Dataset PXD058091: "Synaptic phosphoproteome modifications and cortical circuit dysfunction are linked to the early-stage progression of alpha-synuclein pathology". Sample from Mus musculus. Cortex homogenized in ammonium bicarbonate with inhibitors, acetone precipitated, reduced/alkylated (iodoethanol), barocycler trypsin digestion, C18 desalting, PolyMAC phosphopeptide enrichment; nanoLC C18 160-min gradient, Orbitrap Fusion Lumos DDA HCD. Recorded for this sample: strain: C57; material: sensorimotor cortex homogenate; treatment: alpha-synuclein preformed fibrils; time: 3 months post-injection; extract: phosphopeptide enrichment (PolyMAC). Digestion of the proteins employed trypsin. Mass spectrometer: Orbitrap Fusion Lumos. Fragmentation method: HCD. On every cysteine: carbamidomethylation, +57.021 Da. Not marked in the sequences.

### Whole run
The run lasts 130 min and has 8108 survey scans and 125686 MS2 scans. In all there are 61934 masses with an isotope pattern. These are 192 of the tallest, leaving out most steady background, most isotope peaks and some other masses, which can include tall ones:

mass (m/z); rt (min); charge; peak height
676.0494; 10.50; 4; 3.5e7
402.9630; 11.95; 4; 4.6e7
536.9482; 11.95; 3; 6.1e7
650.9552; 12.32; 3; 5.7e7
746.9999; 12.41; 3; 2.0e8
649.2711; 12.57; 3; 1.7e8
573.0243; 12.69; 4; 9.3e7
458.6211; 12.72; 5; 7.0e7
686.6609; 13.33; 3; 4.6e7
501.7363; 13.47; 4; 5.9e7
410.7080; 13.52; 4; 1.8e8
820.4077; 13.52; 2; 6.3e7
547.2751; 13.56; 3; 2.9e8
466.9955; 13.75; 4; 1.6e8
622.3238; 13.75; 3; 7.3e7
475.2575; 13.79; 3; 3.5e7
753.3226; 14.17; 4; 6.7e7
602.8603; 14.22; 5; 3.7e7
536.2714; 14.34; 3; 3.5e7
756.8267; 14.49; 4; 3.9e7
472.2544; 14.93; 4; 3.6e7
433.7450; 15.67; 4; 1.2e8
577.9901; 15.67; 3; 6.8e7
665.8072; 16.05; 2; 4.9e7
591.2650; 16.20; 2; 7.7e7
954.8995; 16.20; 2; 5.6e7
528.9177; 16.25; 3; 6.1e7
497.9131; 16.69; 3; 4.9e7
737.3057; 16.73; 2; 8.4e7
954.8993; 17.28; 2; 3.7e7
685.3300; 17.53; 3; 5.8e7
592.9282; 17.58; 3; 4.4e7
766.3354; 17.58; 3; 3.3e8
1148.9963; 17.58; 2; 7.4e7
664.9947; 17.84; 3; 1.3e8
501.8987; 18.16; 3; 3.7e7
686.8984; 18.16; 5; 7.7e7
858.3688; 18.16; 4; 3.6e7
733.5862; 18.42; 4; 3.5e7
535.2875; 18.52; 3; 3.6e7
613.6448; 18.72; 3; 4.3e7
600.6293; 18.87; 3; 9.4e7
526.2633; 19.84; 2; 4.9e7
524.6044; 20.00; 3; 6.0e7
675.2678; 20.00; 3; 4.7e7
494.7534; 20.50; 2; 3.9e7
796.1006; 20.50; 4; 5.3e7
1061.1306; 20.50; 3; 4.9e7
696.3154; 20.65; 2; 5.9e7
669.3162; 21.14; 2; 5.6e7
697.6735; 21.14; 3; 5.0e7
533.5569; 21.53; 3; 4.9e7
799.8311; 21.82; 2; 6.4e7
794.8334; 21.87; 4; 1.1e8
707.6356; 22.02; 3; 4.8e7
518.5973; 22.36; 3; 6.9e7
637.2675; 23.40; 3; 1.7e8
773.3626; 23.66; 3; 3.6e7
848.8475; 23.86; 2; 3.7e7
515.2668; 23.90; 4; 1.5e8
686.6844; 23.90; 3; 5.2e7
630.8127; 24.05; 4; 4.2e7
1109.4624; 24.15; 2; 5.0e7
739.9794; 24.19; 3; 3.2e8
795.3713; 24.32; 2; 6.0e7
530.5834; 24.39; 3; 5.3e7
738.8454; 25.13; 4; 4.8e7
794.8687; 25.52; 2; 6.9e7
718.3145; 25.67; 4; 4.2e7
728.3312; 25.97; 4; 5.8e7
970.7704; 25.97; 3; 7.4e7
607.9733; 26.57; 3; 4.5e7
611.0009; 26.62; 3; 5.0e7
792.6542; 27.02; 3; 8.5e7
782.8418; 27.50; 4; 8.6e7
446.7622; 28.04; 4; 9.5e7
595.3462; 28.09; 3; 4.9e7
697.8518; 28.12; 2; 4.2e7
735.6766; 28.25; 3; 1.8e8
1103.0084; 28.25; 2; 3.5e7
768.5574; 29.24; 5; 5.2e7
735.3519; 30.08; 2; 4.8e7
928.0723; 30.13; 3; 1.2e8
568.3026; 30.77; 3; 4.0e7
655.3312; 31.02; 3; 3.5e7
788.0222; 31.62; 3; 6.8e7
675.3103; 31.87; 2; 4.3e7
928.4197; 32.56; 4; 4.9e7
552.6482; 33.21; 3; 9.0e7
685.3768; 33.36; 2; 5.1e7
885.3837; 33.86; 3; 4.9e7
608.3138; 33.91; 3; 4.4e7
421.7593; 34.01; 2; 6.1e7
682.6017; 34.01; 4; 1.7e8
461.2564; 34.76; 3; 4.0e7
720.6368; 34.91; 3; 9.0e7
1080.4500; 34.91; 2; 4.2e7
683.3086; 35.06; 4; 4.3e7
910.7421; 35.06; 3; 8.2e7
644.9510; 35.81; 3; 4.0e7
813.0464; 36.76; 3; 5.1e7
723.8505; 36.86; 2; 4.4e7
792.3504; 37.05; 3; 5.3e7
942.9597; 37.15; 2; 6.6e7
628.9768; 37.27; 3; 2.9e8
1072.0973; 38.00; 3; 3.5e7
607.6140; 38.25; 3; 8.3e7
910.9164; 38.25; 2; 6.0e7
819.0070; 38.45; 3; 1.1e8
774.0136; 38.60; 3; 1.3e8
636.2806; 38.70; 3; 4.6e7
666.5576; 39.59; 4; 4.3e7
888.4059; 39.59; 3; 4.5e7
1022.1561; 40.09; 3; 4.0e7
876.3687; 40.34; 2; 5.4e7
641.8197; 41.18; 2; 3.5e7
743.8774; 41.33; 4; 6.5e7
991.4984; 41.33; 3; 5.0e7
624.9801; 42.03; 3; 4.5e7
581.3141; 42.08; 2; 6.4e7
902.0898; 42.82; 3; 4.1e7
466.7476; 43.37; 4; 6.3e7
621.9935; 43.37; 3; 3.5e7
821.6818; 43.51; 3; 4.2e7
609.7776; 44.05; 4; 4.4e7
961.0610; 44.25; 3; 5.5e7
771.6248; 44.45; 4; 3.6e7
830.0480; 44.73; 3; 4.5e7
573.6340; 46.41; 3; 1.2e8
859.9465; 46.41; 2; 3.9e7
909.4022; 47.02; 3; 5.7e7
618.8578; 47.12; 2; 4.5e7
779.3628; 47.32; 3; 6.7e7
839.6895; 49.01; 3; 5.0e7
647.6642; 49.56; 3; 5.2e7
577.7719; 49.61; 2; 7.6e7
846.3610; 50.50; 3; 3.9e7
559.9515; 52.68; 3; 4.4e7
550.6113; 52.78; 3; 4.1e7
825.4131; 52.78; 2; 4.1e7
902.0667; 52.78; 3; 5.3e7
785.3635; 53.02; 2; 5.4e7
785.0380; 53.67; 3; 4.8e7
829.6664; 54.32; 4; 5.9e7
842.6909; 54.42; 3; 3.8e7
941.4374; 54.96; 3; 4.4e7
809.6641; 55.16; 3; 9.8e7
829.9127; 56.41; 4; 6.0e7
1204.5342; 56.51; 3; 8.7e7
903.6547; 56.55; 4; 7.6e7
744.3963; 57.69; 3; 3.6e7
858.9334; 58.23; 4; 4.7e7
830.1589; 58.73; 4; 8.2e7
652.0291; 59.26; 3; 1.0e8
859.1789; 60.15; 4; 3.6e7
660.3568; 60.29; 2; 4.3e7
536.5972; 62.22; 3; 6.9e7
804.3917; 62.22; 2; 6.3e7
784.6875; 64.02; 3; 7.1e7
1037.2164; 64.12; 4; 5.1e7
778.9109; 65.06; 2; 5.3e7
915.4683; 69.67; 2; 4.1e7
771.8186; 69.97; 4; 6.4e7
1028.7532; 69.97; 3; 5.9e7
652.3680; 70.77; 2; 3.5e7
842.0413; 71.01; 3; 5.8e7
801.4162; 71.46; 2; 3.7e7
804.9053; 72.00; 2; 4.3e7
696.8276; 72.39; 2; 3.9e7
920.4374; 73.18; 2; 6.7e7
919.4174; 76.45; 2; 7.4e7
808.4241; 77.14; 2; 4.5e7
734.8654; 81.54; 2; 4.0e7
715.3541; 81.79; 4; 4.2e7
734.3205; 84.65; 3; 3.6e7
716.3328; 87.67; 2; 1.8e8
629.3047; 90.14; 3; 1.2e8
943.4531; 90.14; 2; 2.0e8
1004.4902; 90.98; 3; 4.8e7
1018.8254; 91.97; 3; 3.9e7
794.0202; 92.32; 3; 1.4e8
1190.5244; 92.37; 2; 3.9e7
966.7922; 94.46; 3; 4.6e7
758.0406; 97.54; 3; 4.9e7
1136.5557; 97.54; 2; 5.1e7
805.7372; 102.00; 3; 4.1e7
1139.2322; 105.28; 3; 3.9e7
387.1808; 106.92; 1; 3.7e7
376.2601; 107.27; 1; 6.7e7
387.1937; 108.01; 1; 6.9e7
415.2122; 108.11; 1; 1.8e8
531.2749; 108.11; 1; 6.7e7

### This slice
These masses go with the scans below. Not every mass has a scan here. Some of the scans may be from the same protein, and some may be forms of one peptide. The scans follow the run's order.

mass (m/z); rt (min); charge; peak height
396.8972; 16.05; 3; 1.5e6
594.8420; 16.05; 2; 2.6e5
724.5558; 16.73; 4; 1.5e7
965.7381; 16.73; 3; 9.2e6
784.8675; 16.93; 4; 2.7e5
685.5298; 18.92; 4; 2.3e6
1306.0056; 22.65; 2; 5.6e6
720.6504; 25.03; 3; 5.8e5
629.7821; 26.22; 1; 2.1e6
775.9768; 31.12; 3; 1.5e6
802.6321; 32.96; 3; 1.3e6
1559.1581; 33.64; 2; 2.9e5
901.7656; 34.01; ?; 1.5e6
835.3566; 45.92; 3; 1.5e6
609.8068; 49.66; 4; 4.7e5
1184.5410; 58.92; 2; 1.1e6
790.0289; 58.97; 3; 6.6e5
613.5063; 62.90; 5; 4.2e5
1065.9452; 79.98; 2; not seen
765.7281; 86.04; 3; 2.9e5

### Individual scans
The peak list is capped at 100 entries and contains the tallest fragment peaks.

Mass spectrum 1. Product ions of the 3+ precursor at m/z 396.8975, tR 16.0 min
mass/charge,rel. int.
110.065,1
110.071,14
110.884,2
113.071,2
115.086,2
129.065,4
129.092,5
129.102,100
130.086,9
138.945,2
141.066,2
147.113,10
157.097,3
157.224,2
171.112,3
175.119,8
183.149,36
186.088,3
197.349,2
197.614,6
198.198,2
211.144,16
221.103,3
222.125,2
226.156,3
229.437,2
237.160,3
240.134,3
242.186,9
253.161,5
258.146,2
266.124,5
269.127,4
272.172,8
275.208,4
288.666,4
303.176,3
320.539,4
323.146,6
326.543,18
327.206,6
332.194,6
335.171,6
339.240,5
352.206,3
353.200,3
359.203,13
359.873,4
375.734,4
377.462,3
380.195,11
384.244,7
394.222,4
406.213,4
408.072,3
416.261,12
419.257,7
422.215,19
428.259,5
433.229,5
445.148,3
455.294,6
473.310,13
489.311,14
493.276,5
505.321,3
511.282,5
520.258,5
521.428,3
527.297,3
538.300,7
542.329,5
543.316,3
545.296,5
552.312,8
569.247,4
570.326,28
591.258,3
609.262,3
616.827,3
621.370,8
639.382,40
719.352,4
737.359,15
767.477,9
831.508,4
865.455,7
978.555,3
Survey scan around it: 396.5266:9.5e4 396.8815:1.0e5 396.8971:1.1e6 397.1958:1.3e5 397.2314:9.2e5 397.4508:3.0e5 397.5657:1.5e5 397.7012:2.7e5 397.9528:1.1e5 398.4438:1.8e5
ID: IPLKPS(ph)PTKK
Est. probability: 99%
Peaks accounted for: 147.113 [y(1)+], 275.208 [y(2)+], 473.310 [y(4)+], 237.160 [y(4)++], 737.359 [y(6)+], 865.455 [y(7)+], 433.229 [y(7)++], 538.300 [y(9)++], 359.203 [y(9)+++], 211.144 [b(2)+], 129.102 [y(1)-H2O+], 130.086 [y(1)-NH3+], 455.294 [y(4)-H2O+], 542.329 [y(5)-H3PO4+], 639.382 [y(6)-H3PO4+], 719.352 [y(6)-H2O+], 767.477 [y(7)-H3PO4+], 384.244 [y(7)-H3PO4++], 489.311 [y(9)-H3PO4++], 183.149 [a(2)+], 327.206 [int(PTK)], 339.240 [int(PLK)], 591.258 [int(PS(ph)PTK)]

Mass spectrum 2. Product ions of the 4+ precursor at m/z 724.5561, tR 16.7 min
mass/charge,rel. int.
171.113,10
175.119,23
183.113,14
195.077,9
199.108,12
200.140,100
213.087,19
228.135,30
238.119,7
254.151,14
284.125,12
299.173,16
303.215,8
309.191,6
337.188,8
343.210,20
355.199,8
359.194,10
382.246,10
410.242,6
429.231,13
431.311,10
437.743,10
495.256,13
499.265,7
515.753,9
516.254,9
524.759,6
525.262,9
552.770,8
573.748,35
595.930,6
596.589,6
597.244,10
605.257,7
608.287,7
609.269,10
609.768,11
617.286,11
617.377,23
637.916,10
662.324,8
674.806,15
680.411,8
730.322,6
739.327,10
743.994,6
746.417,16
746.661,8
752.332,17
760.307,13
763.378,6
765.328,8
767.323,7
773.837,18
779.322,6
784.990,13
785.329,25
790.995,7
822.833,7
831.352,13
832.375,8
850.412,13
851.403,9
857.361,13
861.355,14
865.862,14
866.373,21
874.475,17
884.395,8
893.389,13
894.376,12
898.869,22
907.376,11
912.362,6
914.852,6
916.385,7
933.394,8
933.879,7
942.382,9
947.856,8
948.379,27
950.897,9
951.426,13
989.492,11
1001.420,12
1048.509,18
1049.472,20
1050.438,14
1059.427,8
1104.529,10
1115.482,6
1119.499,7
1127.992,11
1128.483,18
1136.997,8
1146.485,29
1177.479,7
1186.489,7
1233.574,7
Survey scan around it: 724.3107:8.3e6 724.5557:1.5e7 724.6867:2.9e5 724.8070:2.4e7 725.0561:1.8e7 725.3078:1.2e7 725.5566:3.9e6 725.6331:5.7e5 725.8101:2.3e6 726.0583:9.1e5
ID: NLAKPGVTSTS(ph)DS(ph)EDEDDQEGEKKR
Est. probability: 75%
Other candidates: NLAKPGVTS(ph)TSDS(ph)EDEDDQEGEKKR - 10%; NLAKPGVT(ph)STSDS(ph)EDEDDQEGEKKR - 5%
Same sequence; the site is what is uncertain.
Peaks accounted for (best match): 175.119 [y(1)+], 303.215 [y(2)+], 431.311 [y(3)+], 617.377 [y(5)+], 309.191 [y(5)++], 746.417 [y(6)+], 874.475 [y(7)+], 437.743 [y(7)++], 495.256 [y(8)++], 1104.529 [y(9)+], 552.770 [y(9)++], 1233.574 [y(10)+], 617.286 [y(10)++], 674.806 [y(11)++], 739.327 [y(12)++], 822.833 [y(13)++], 228.135 [b(2)+], 299.173 [b(3)+], 680.411 [b(7)+], 429.231 [y(7)-NH3++], 608.287 [y(10)-H2O++], 730.322 [y(12)-H2O++], 773.837 [y(13)-H3PO4++], 831.352 [y(14)-H3PO4++], 914.852 [y(15)-H3PO4++], 410.242 [b(4)-NH3+], 254.151 [b(5)-NH3++], 200.140 [a(2)+], 355.199 [int(PGVT)], 382.246 [int(KPGV)]

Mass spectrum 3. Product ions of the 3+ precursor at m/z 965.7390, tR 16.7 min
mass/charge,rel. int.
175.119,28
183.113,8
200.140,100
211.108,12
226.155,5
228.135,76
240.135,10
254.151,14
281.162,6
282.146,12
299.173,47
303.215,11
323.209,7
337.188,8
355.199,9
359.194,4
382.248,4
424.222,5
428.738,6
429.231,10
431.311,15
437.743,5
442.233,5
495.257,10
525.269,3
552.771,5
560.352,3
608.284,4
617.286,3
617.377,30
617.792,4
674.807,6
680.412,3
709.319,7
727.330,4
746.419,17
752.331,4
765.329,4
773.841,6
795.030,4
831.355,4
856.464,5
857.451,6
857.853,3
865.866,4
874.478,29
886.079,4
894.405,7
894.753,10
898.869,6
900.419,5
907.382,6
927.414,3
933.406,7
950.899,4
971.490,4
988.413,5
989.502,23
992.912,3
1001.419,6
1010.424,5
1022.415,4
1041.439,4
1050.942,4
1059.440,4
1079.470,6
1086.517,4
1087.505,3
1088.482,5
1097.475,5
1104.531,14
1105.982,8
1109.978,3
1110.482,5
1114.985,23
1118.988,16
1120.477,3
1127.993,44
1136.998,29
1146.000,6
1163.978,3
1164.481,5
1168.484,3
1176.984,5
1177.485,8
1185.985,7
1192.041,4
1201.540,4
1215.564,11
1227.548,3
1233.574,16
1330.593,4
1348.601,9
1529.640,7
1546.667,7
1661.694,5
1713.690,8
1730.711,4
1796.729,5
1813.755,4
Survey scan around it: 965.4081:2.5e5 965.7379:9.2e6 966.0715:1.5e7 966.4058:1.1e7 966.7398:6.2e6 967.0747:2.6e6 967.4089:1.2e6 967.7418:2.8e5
ID: NLAKPGVTS(ph)TSDS(ph)EDEDDQEGEKKR
Est. probability: 35%
Other candidates: NLAKPGVT(ph)STSDS(ph)EDEDDQEGEKKR - 30%; NLAKPGVTSTS(ph)DS(ph)EDEDDQEGEKKR - 25%; NLAKPGVTST(ph)SDS(ph)EDEDDQEGEKKR - 5%
Same sequence; the site is what is uncertain.
Peaks accounted for (best match): 175.119 [y(1)+], 303.215 [y(2)+], 431.311 [y(3)+], 560.352 [y(4)+], 617.377 [y(5)+], 746.419 [y(6)+], 874.478 [y(7)+], 437.743 [y(7)++], 989.502 [y(8)+], 495.257 [y(8)++], 1104.531 [y(9)+], 552.771 [y(9)++], 1233.574 [y(10)+], 617.286 [y(10)++], 1348.601 [y(11)+], 674.807 [y(11)++], 228.135 [b(2)+], 299.173 [b(3)+], 680.412 [b(7)+], 856.464 [y(7)-H2O+], 857.451 [y(7)-NH3+], 428.738 [y(7)-H2O++], 429.231 [y(7)-NH3++], 971.490 [y(8)-H2O+], 1086.517 [y(9)-H2O+], 1087.505 [y(9)-NH3+], 1215.564 [y(10)-H2O+], 608.284 [y(10)-H2O++], 1330.593 [y(11)-H2O+], 1546.667 [y(13)-H3PO4+], 773.841 [y(13)-H3PO4++], 1661.694 [y(14)-H3PO4+], 831.355 [y(14)-H3PO4++], 1185.985 [y(21)-H3PO4++], 211.108 [b(2)-NH3+], 281.162 [b(3)-H2O+], 282.146 [b(3)-NH3+], 254.151 [b(5)-NH3++], 200.140 [a(2)+], 226.155 [int(KP)], 355.199 [int(PGVT)], 382.248 [int(KPGV)], 617.792 [y(10)++ isotope]

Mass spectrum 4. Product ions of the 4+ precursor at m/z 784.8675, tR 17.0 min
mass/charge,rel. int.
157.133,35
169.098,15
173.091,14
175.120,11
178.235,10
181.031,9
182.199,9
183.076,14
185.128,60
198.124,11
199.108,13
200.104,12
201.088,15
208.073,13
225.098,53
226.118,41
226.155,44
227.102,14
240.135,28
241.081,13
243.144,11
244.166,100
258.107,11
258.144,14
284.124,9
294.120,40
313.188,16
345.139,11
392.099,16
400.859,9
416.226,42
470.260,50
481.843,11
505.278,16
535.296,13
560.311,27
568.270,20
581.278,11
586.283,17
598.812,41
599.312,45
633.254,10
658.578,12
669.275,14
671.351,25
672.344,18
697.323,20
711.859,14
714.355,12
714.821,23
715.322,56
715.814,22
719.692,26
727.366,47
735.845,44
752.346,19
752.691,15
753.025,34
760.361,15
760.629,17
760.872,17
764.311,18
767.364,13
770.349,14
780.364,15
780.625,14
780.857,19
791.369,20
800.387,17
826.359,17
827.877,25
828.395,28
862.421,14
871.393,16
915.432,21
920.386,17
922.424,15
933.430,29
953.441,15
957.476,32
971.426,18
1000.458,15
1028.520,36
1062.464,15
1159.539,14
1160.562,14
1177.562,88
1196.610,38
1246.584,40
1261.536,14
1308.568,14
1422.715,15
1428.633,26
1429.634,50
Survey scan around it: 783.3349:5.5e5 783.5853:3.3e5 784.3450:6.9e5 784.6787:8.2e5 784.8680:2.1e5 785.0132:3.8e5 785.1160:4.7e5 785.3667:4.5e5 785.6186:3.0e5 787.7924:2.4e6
ID: not identified

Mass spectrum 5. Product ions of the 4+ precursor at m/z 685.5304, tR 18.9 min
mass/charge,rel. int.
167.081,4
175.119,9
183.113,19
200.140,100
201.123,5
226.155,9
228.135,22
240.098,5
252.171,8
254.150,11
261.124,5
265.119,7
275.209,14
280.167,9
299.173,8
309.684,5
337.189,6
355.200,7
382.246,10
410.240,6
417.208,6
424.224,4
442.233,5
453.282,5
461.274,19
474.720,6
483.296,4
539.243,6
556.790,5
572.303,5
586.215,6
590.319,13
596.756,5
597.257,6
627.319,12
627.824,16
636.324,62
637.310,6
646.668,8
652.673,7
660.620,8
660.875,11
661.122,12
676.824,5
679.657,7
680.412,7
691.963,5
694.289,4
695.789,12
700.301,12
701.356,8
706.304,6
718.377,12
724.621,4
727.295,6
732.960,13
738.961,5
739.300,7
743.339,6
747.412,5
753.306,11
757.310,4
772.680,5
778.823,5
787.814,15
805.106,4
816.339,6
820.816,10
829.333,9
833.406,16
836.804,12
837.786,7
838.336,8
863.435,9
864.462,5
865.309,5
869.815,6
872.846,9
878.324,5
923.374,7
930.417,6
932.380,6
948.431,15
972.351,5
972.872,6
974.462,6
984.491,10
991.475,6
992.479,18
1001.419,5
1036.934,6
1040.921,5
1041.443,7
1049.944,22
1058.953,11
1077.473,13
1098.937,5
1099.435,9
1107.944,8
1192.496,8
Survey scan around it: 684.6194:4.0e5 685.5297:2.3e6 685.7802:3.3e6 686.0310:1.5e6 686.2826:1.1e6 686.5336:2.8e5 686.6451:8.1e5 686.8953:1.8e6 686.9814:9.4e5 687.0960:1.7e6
ID: NLAKPGVTSTS(ph)DS(ph)EDEDDQEGEKK
Est. probability: 65%
Other candidates: NLAKPGVTS(ph)TSDS(ph)EDEDDQEGEKK - 15%; NLAKPGVT(ph)STSDS(ph)EDEDDQEGEKK - 10%; NLAKPGVTST(ph)SDS(ph)EDEDDQEGEKK - 5%
Same sequence; the site is what is uncertain.
Peaks accounted for (best match): 275.209 [y(2)+], 461.274 [y(4)+], 590.319 [y(5)+], 718.377 [y(6)+], 833.406 [y(7)+], 417.208 [y(7)++], 948.431 [y(8)+], 474.720 [y(8)++], 1077.473 [y(9)+], 539.243 [y(9)++], 1192.496 [y(10)+], 596.756 [y(10)++], 228.135 [b(2)+], 299.173 [b(3)+], 680.412 [b(7)+], 572.303 [y(5)-H2O+], 701.356 [y(6)-NH3+], 930.417 [y(8)-H2O+], 695.789 [y(12)-H3PO4++], 753.306 [y(13)-H3PO4++], 836.804 [y(14)-H3PO4++], 1107.944 [y(20)-H3PO4++], 410.240 [b(4)-NH3+], 254.150 [b(5)-NH3++], 200.140 [a(2)+], 355.200 [int(PGVT)], 382.246 [int(KPGV)], 442.233 [int(PGVTS)], 597.257 [y(10)++ isotope]

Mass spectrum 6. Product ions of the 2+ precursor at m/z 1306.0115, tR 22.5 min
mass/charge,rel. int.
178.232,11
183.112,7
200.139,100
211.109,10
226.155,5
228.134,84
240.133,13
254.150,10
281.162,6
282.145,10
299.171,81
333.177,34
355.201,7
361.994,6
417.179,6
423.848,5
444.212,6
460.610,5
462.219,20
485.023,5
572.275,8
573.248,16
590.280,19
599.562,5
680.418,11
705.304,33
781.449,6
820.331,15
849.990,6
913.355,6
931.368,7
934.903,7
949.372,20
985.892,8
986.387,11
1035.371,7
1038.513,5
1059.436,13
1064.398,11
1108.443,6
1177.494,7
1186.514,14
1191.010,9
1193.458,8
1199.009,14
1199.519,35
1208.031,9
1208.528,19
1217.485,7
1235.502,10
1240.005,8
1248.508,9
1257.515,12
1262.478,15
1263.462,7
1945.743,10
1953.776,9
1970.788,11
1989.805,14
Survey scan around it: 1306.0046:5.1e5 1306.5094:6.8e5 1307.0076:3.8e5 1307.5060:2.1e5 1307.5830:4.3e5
ID: NLAKPGVTSTS(ph)DS(ph)EDEDDQEGEK
Est. probability: 30%
Other candidates: NLAKPGVTS(ph)TSDS(ph)EDEDDQEGEK - 30%; NLAKPGVTST(ph)SDS(ph)EDEDDQEGEK - 20%; NLAKPGVTS(ph)TS(ph)DSEDEDDQEGEK - 5%
Same sequence; the site is what is uncertain.
Peaks accounted for (best match): 333.177 [y(3)+], 462.219 [y(4)+], 590.280 [y(5)+], 705.304 [y(6)+], 820.331 [y(7)+], 949.372 [y(8)+], 1064.398 [y(9)+], 228.134 [b(2)+], 299.171 [b(3)+], 781.449 [b(8)+], 444.212 [y(4)-H2O+], 573.248 [y(5)-NH3+], 931.368 [y(8)-H2O+], 211.109 [b(2)-NH3+], 281.162 [b(3)-H2O+], 282.145 [b(3)-NH3+], 200.139 [a(2)+], 226.155 [int(KP)], 254.150 [int(PGV)]

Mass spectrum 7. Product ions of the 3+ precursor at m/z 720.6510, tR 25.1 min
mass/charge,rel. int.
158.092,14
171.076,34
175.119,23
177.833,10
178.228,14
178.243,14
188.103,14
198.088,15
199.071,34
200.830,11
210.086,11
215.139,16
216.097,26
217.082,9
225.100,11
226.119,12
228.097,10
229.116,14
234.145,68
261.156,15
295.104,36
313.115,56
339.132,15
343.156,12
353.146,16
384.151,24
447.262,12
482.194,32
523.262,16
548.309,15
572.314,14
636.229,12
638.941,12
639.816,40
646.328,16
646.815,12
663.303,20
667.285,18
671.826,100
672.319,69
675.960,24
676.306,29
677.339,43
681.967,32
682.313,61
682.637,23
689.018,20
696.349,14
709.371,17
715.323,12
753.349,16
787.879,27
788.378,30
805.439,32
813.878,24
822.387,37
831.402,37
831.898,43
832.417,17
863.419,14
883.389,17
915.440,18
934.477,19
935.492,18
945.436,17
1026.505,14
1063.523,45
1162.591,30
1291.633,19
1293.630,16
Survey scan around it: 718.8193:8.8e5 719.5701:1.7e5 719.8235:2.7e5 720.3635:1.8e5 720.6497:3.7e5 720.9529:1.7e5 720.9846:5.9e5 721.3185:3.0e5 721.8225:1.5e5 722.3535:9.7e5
ID: QSNASS(ph)DVEVEEKETNVSK
Est. probability: 85%
Other candidates: QSNAS(ph)SDVEVEEKETNVSK - 10%
Same sequence; the site is what is uncertain.
Peaks accounted for (best match): 234.145 [y(2)+], 447.262 [y(4)+], 548.309 [y(5)+], 677.339 [y(6)+], 805.439 [y(7)+], 934.477 [y(8)+], 1063.523 [y(9)+], 1162.591 [y(10)+], 1291.633 [y(11)+], 646.328 [y(11)++], 216.097 [b(2)+], 523.262 [y(9)-H2O++], 787.879 [y(14)-H3PO4++], 831.402 [y(15)-H3PO4++], 198.088 [b(2)-H2O+], 199.071 [b(2)-NH3+], 313.115 [b(3)-NH3+], 384.151 [b(4)-NH3+], 188.103 [a(2)+], 788.378 [y(14)-H3PO4++ isotope], 831.898 [y(15)-H3PO4++ isotope]

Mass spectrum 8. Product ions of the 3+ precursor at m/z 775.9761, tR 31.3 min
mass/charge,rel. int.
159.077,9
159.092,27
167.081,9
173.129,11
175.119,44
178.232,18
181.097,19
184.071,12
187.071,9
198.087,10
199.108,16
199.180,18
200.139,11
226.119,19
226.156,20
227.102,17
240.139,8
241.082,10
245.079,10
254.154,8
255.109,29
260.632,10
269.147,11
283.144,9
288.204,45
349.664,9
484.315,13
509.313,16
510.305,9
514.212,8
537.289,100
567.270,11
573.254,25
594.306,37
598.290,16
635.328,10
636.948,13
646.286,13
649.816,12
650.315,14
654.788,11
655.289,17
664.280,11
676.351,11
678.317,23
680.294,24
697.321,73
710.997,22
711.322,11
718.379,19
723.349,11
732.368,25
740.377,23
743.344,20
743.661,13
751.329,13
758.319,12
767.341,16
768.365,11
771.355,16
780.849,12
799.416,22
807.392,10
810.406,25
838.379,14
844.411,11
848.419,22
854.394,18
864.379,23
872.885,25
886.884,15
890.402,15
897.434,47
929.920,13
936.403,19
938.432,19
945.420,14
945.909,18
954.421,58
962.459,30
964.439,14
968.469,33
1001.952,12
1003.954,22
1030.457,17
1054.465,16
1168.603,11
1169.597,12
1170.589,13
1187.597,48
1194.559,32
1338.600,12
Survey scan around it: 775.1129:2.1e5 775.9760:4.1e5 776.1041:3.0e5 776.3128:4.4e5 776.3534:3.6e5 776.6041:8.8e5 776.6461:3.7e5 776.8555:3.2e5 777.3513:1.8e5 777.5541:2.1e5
ID: AGGS(ph)PAS(ph)YHGSPEASLCPQHR
Est. probability: 75%
Other candidates: AGGS(ph)PASYHGS(ph)PEASLCPQHR - 20%
Same sequence; the site is what is uncertain.
Peaks accounted for (best match): 175.119 [y(1)+], 537.289 [y(4)+], 269.147 [y(4)++], 697.321 [y(5)+], 810.406 [y(6)+], 897.434 [y(7)+], 968.469 [y(8)+], 1194.559 [y(10)+], 1338.600 [y(12)+], 260.632 [y(4)-NH3++], 680.294 [y(5)-NH3+], 854.394 [y(15)-H3PO4++], 938.432 [y(17)-H3PO4++], 255.109 [b(4)-H3PO4+]

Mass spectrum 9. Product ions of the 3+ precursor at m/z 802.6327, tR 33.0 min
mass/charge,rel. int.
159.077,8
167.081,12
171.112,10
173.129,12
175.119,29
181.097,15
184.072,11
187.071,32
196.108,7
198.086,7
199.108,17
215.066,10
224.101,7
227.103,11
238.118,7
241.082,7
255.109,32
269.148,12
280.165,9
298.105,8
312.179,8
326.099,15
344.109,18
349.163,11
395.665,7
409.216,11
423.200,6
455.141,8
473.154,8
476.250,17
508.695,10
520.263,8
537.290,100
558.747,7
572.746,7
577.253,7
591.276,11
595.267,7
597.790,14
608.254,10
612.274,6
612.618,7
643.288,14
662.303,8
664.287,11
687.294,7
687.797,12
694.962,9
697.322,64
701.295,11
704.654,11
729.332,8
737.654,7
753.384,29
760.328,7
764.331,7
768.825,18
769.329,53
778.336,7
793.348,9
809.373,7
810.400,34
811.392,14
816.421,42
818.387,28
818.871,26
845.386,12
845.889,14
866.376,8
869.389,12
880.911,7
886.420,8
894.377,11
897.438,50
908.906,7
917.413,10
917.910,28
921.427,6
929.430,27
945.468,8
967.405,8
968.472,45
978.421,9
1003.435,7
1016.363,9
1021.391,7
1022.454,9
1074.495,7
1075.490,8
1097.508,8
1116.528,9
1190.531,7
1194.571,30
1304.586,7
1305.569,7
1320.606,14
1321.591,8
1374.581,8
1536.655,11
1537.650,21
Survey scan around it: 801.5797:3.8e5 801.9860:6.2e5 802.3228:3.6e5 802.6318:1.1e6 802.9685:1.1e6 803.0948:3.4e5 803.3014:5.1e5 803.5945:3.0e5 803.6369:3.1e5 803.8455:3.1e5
ID: AGGS(ph)PAS(ph)YHGS(ph)PEASLCPQHR
Est. probability: 70%
Other candidates: AGGS(ph)PASY(ph)HGS(ph)PEASLCPQHR - 25%
Same sequence; the site is what is uncertain.
Peaks accounted for (best match): 175.119 [y(1)+], 312.179 [y(2)+], 537.290 [y(4)+], 269.148 [y(4)++], 697.322 [y(5)+], 349.163 [y(5)++], 810.400 [y(6)+], 897.438 [y(7)+], 968.472 [y(8)+], 1097.508 [y(9)+], 1194.571 [y(10)+], 597.790 [y(10)++], 778.336 [y(13)++], 520.263 [y(4)-NH3+], 1320.606 [y(12)-H3PO4+], 701.295 [y(12)-NH3++], 1537.650 [y(13)-H2O+], 729.332 [y(13)-H3PO4++], 769.329 [y(13)-H2O++], 894.377 [y(15)-H3PO4++], 978.421 [y(17)-H3PO4++], 255.109 [b(4)-H3PO4+], 423.200 [b(6)-H3PO4+], 159.077 [int(AS)], 199.108 [int(PE-CO)], 227.103 [int(PE)]

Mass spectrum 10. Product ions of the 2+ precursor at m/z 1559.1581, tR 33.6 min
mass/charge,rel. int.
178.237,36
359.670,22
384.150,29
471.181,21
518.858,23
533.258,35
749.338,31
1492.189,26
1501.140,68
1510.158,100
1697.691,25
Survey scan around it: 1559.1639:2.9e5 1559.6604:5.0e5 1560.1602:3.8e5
ID: (pyro)-QSNASS(ph)DVEVEEKETNVSKEDTDQEEK
Est. probability: 25%
Other candidates: (pyro)-QSNASSDVEVEEKETNVS(ph)KEDTDQEEK - 15%; (pyro)-QSNASSDVEVEEKET(ph)NVSKEDTDQEEK - 10%; (pyro)-QSNAS(ph)SDVEVEEKETNVSKEDTDQEEK - 5%; something unlisted - 45%
Same sequence; the site is what is uncertain.
Peaks accounted for (best match): 533.258 [y(4)+], 749.338 [y(6)+], 384.150 [b(4)+], 471.181 [b(5)+], 1510.158 [p-H3PO4++]

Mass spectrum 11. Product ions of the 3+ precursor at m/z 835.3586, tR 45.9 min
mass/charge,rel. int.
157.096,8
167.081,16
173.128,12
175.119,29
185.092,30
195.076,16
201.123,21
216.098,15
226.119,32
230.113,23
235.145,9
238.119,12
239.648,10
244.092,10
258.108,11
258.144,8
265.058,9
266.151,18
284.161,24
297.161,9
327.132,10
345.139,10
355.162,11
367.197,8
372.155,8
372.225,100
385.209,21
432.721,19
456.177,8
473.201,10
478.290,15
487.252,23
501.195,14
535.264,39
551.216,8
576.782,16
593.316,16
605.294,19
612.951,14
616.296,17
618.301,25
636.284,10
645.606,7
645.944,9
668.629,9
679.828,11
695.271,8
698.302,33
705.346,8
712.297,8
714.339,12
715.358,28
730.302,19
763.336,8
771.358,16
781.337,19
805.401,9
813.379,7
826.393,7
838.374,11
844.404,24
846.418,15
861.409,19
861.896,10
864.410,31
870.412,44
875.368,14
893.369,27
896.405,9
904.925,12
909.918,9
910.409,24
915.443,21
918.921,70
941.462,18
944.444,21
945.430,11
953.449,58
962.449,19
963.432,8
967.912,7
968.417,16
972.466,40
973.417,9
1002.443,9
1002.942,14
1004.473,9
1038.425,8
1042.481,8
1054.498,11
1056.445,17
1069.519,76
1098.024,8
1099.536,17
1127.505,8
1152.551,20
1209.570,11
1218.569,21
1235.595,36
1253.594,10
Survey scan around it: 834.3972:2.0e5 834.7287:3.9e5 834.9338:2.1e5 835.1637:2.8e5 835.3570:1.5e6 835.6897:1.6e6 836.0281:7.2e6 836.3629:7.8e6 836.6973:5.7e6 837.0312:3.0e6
ID: LSTT(ph)PSPTNS(ph)LHEDGVDDFRR
Est. probability: 40%
Other candidates: LSTTPS(ph)PTNS(ph)LHEDGVDDFRR - 40%; LST(ph)TPSPTNS(ph)LHEDGVDDFRR - 15%
Same sequence; the site is what is uncertain.
Peaks accounted for (best match): 175.119 [y(1)+], 478.290 [y(3)+], 239.648 [y(3)++], 593.316 [y(4)+], 297.161 [y(4)++], 432.721 [y(7)++], 679.828 [y(11)++], 763.336 [y(12)++], 201.123 [b(2)+], 846.418 [y(7)-H2O+], 962.449 [y(8)-NH3+], 714.339 [y(12)-H3PO4++], 771.358 [y(13)-H3PO4++], 870.412 [y(15)-H3PO4++], 1002.443 [y(17)-H2O++], 1002.942 [y(17)-NH3++], 284.161 [b(3)-H2O+], 385.209 [b(4)-H3PO4+], 1038.425 [b(19)-H3PO4++], 173.128 [a(2)+]

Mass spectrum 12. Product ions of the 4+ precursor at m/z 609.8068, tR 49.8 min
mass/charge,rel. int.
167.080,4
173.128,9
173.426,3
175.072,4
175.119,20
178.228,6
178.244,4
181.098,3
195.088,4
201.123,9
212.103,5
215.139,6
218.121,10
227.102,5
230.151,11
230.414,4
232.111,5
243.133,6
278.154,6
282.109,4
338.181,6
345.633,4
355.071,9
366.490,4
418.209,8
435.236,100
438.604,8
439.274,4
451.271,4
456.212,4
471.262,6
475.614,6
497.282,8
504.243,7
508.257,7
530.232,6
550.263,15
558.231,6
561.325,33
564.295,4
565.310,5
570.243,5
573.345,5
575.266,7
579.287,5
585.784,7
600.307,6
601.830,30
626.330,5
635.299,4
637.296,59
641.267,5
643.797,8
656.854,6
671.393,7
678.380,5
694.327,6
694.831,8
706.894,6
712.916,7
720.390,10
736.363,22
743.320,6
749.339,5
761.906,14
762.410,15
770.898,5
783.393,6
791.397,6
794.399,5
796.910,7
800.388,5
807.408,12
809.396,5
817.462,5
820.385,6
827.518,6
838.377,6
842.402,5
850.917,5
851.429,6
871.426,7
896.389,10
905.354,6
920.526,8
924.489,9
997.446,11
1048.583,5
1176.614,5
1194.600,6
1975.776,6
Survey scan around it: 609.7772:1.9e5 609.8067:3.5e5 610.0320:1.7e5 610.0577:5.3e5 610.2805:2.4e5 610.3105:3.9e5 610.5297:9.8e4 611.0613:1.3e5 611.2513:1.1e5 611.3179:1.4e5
ID: VTKPNLTKPPS(ph)PVTCVSDPYR
Est. probability: 70%
Other candidates: VTKPNLT(ph)KPPSPVTCVSDPYR - 25%
Same sequence; the site is what is uncertain.
Peaks accounted for (best match): 175.119 [y(1)+], 338.181 [y(2)+], 435.236 [y(3)+], 218.121 [y(3)++], 550.263 [y(4)+], 637.296 [y(5)+], 736.363 [y(6)+], 896.389 [y(7)+], 997.446 [y(8)+], 201.123 [b(2)+], 720.390 [b(13)++], 770.898 [b(14)++], 850.917 [b(15)++], 418.209 [y(3)-NH3+], 573.345 [b(11)-H3PO4++], 671.393 [b(13)-H3PO4++], 761.906 [b(14)-H2O++], 842.402 [b(15)-NH3++], 173.128 [a(2)+], 212.103 [int(PN)], 215.139 [int(LT)], 230.151 [int(TK)], 558.231 [int(PPS(ph)PV)], 762.410 [b(14)-H2O++ isotope]

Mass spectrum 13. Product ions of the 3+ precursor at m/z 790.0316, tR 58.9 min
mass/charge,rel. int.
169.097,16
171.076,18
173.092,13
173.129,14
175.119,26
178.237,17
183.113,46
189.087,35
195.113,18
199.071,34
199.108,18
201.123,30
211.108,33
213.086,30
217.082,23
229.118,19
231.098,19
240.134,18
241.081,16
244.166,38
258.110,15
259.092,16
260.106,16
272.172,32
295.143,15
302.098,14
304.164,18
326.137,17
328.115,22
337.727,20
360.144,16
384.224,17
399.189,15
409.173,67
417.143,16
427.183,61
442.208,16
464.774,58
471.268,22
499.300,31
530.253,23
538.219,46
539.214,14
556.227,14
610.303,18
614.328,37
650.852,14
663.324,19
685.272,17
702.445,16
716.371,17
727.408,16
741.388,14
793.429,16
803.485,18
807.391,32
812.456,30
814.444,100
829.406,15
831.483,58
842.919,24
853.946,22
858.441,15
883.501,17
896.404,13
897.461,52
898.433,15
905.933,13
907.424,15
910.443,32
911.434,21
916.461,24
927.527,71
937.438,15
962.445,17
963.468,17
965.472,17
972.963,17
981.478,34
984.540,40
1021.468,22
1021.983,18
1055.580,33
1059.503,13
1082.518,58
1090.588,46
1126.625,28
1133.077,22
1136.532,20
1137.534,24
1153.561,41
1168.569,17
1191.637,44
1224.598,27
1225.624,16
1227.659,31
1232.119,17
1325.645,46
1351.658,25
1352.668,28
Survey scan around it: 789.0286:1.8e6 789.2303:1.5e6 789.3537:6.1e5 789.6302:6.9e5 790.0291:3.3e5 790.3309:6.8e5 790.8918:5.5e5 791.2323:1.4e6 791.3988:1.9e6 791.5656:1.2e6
ID: (pyro)-QVDTEEAGMVTAATASNVKAS(ph)PK
Est. probability: 99%
Peaks accounted for: 244.166 [y(2)+], 610.303 [y(5)+], 910.443 [y(8)+], 981.478 [y(9)+], 1082.518 [y(10)+], 1153.561 [y(11)+], 1224.598 [y(12)+], 1325.645 [y(13)+], 663.324 [y(13)++], 1021.983 [y(20)++], 211.108 [b(2)+], 326.137 [b(3)+], 427.183 [b(4)+], 556.227 [b(5)+], 685.272 [b(6)+], 384.224 [y(4)-H3PO4+], 812.456 [y(8)-H3PO4+], 883.501 [y(9)-H3PO4+], 963.468 [y(9)-H2O+], 984.540 [y(10)-H3PO4+], 1055.580 [y(11)-H3PO4+], 1136.532 [y(11)-NH3+], 1126.625 [y(12)-H3PO4+], 1227.659 [y(13)-H3PO4+], 793.429 [y(17)-H3PO4++], 898.433 [y(18)-NH3++], 962.445 [y(19)-H2O++], 409.173 [b(4)-H2O+], 538.219 [b(5)-H2O+], 183.113 [a(2)+], 399.189 [a(4)+], 258.110 [int(EAG)], 260.106 [int(AGM)], 360.144 [int(TEE)], 1137.534 [y(11)-NH3+ isotope]

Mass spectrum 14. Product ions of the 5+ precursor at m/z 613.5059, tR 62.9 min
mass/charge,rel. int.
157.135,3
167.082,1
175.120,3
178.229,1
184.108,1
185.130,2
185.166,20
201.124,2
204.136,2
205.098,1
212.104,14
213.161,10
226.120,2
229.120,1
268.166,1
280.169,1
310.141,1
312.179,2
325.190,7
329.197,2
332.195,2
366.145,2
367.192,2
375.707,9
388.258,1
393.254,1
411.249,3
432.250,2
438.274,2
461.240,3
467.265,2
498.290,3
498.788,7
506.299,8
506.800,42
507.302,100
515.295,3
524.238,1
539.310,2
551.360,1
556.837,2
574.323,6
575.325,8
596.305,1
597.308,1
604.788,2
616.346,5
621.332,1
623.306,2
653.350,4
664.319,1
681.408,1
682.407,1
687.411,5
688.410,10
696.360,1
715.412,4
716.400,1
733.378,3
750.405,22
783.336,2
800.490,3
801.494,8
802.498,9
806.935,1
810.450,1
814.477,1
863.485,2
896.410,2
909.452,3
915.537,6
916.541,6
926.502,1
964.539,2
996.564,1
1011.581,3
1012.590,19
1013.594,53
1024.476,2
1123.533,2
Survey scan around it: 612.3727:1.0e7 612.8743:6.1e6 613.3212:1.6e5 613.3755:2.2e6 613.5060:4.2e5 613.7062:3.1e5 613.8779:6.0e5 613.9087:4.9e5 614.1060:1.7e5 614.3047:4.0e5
ID: LAT(ph)PEDKQDIDKQYVGFATLPNQVHR
Est. probability: 70%
Other candidates: LATPEDKQDIDKQY(ph)VGFATLPNQVHR - 20%
Same sequence; the site is what is uncertain.
Peaks accounted for (best match): 175.120 [y(1)+], 312.179 [y(2)+], 411.249 [y(3)+], 539.310 [y(4)+], 653.350 [y(5)+], 750.405 [y(6)+], 375.707 [y(6)++], 863.485 [y(7)+], 432.250 [y(7)++], 964.539 [y(8)+], 185.130 [b(2)+], 366.145 [b(3)+], 733.378 [y(6)-NH3+], 367.192 [y(6)-NH3++], 268.166 [b(3)-H3PO4+], 157.135 [a(2)+]
Probable second peptide in the scan: IVPNILLEQGK, charge 2, m/z 612.37; its peaks: 204.136 [y(2)+], 213.161 [b(2)+], 332.195 [y(3)+], 461.240 [y(4)+], 574.323 [y(5)+], 687.411 [y(6)+], 800.490 [y(7)+]

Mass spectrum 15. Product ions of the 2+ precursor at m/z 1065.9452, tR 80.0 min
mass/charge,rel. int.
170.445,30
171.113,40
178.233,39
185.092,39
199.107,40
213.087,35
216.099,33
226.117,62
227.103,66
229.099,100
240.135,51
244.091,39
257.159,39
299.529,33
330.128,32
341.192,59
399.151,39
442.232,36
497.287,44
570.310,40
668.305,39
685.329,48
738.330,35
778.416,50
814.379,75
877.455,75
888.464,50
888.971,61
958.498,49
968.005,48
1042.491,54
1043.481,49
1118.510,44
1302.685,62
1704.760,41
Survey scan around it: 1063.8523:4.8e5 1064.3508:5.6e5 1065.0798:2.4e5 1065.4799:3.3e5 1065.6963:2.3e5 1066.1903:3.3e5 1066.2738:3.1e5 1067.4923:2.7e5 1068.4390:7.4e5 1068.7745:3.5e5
ID: Q(deam)PCPSDGDMVIDEDKS(ph)KK selected as M+1
Est. probability: 40%
Other candidates: QPCPSDGDMVIDEDKS(ph)KK selected as M+2 - 15%; something unlisted - 45%
Deamidation and a 13C precursor both add about 1 Da.
Peaks accounted for (best match): 570.310 [y(4)+], 685.329 [y(5)+], 814.379 [y(6)+], 1042.491 [y(8)+], 227.103 [b(2)+], 668.305 [y(5)-NH3+], 199.107 [a(2)+]

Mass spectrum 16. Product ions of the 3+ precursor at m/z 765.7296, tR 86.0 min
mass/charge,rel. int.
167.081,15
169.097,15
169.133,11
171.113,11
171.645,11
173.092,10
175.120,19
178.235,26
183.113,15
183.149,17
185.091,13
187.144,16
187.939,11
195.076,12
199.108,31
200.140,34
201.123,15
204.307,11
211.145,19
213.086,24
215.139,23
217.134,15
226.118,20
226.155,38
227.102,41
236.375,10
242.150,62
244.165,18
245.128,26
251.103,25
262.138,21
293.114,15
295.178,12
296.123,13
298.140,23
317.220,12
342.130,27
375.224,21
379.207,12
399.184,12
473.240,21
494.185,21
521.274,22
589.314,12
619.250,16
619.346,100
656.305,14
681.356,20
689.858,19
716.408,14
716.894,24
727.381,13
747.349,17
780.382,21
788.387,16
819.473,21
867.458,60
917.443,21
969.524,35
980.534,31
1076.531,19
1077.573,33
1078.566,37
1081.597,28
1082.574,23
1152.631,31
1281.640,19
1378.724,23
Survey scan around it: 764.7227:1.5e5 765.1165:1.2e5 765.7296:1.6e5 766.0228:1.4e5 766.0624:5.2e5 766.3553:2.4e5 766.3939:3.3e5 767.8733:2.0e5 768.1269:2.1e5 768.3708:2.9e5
ID: VAKPKS(ph)PEPEATLTFPFLDK
Est. probability: 99%
Peaks accounted for: 262.138 [y(2)+], 375.224 [y(3)+], 619.346 [y(5)+], 867.458 [y(7)+], 980.534 [y(8)+], 1081.597 [y(9)+], 1152.631 [y(10)+], 1378.724 [y(12)+], 689.858 [y(12)++], 171.113 [b(2)+], 917.443 [b(8)+], 681.356 [y(12)-NH3++], 819.473 [b(8)-H3PO4+], 716.408 [b(14)-H3PO4++], 298.140 [int(PEA)], 399.184 [int(PEAT)], 473.240 [int(PFLD)], 619.250 [int(PKS(ph)PE)]

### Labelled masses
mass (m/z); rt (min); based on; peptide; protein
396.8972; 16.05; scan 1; IPLKPS(ph)PTKK; Pip5k1a
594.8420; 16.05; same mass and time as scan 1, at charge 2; IPLKPS(ph)PTKK; Pip5k1a
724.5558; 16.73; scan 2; NLAKPGVTSTS(ph)DS(ph)EDEDDQEGEKKR (site uncertain); Psip1
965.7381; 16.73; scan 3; NLAKPGVTS(ph)TSDS(ph)EDEDDQEGEKKR (site uncertain); Psip1
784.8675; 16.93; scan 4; no label; -
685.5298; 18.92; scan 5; NLAKPGVTSTS(ph)DS(ph)EDEDDQEGEKK (site uncertain); Psip1
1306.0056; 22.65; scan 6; NLAKPGVTSTS(ph)DS(ph)EDEDDQEGEK (site uncertain); Psip1
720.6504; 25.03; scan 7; QSNASS(ph)DVEVEEKETNVSK (site uncertain); Psip1
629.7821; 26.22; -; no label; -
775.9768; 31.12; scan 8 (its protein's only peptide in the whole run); AGGS(ph)PAS(ph)YHGSPEASLCPQHR (site uncertain); Epn2 (rests on one peptide)
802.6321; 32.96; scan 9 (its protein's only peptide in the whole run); AGGS(ph)PAS(ph)YHGS(ph)PEASLCPQHR (site uncertain); Epn2 (rests on one peptide)
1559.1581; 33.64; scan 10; (pyro)-QSNASS(ph)DVEVEEKETNVSKEDTDQEEK (only a guess); Psip1, if the peptide is right
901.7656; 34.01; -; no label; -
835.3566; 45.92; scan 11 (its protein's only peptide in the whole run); LSTT(ph)PSPTNS(ph)LHEDGVDDFRR (site uncertain); Tox4 (rests on one peptide)
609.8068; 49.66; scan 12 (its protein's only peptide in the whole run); VTKPNLTKPPS(ph)PVTCVSDPYR (site uncertain); Tut7 (rests on one peptide)
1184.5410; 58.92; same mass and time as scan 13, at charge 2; (pyro)-QVDTEEAGMVTAATASNVKAS(ph)PK; Psip1
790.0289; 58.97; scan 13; (pyro)-QVDTEEAGMVTAATASNVKAS(ph)PK; Psip1
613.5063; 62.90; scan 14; LAT(ph)PEDKQDIDKQYVGFATLPNQVHR (site uncertain); Septin5
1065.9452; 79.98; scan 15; Q(deam)PCPSDGDMVIDEDKS(ph)KK selected as M+1 (only a guess); Psip1, if the peptide is right
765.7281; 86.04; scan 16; VAKPKS(ph)PEPEATLTFPFLDK; Limch1

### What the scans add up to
- Scans 2, 3, 5, 6, 7 and 13: 5 peptides of PC4 and SFRS1-interacting protein (Psip1, Q99JF8). These scans cover residues 101-119, 156-178 and 262-286 of its 528 residues. Scans 10 and 15 may belong here too.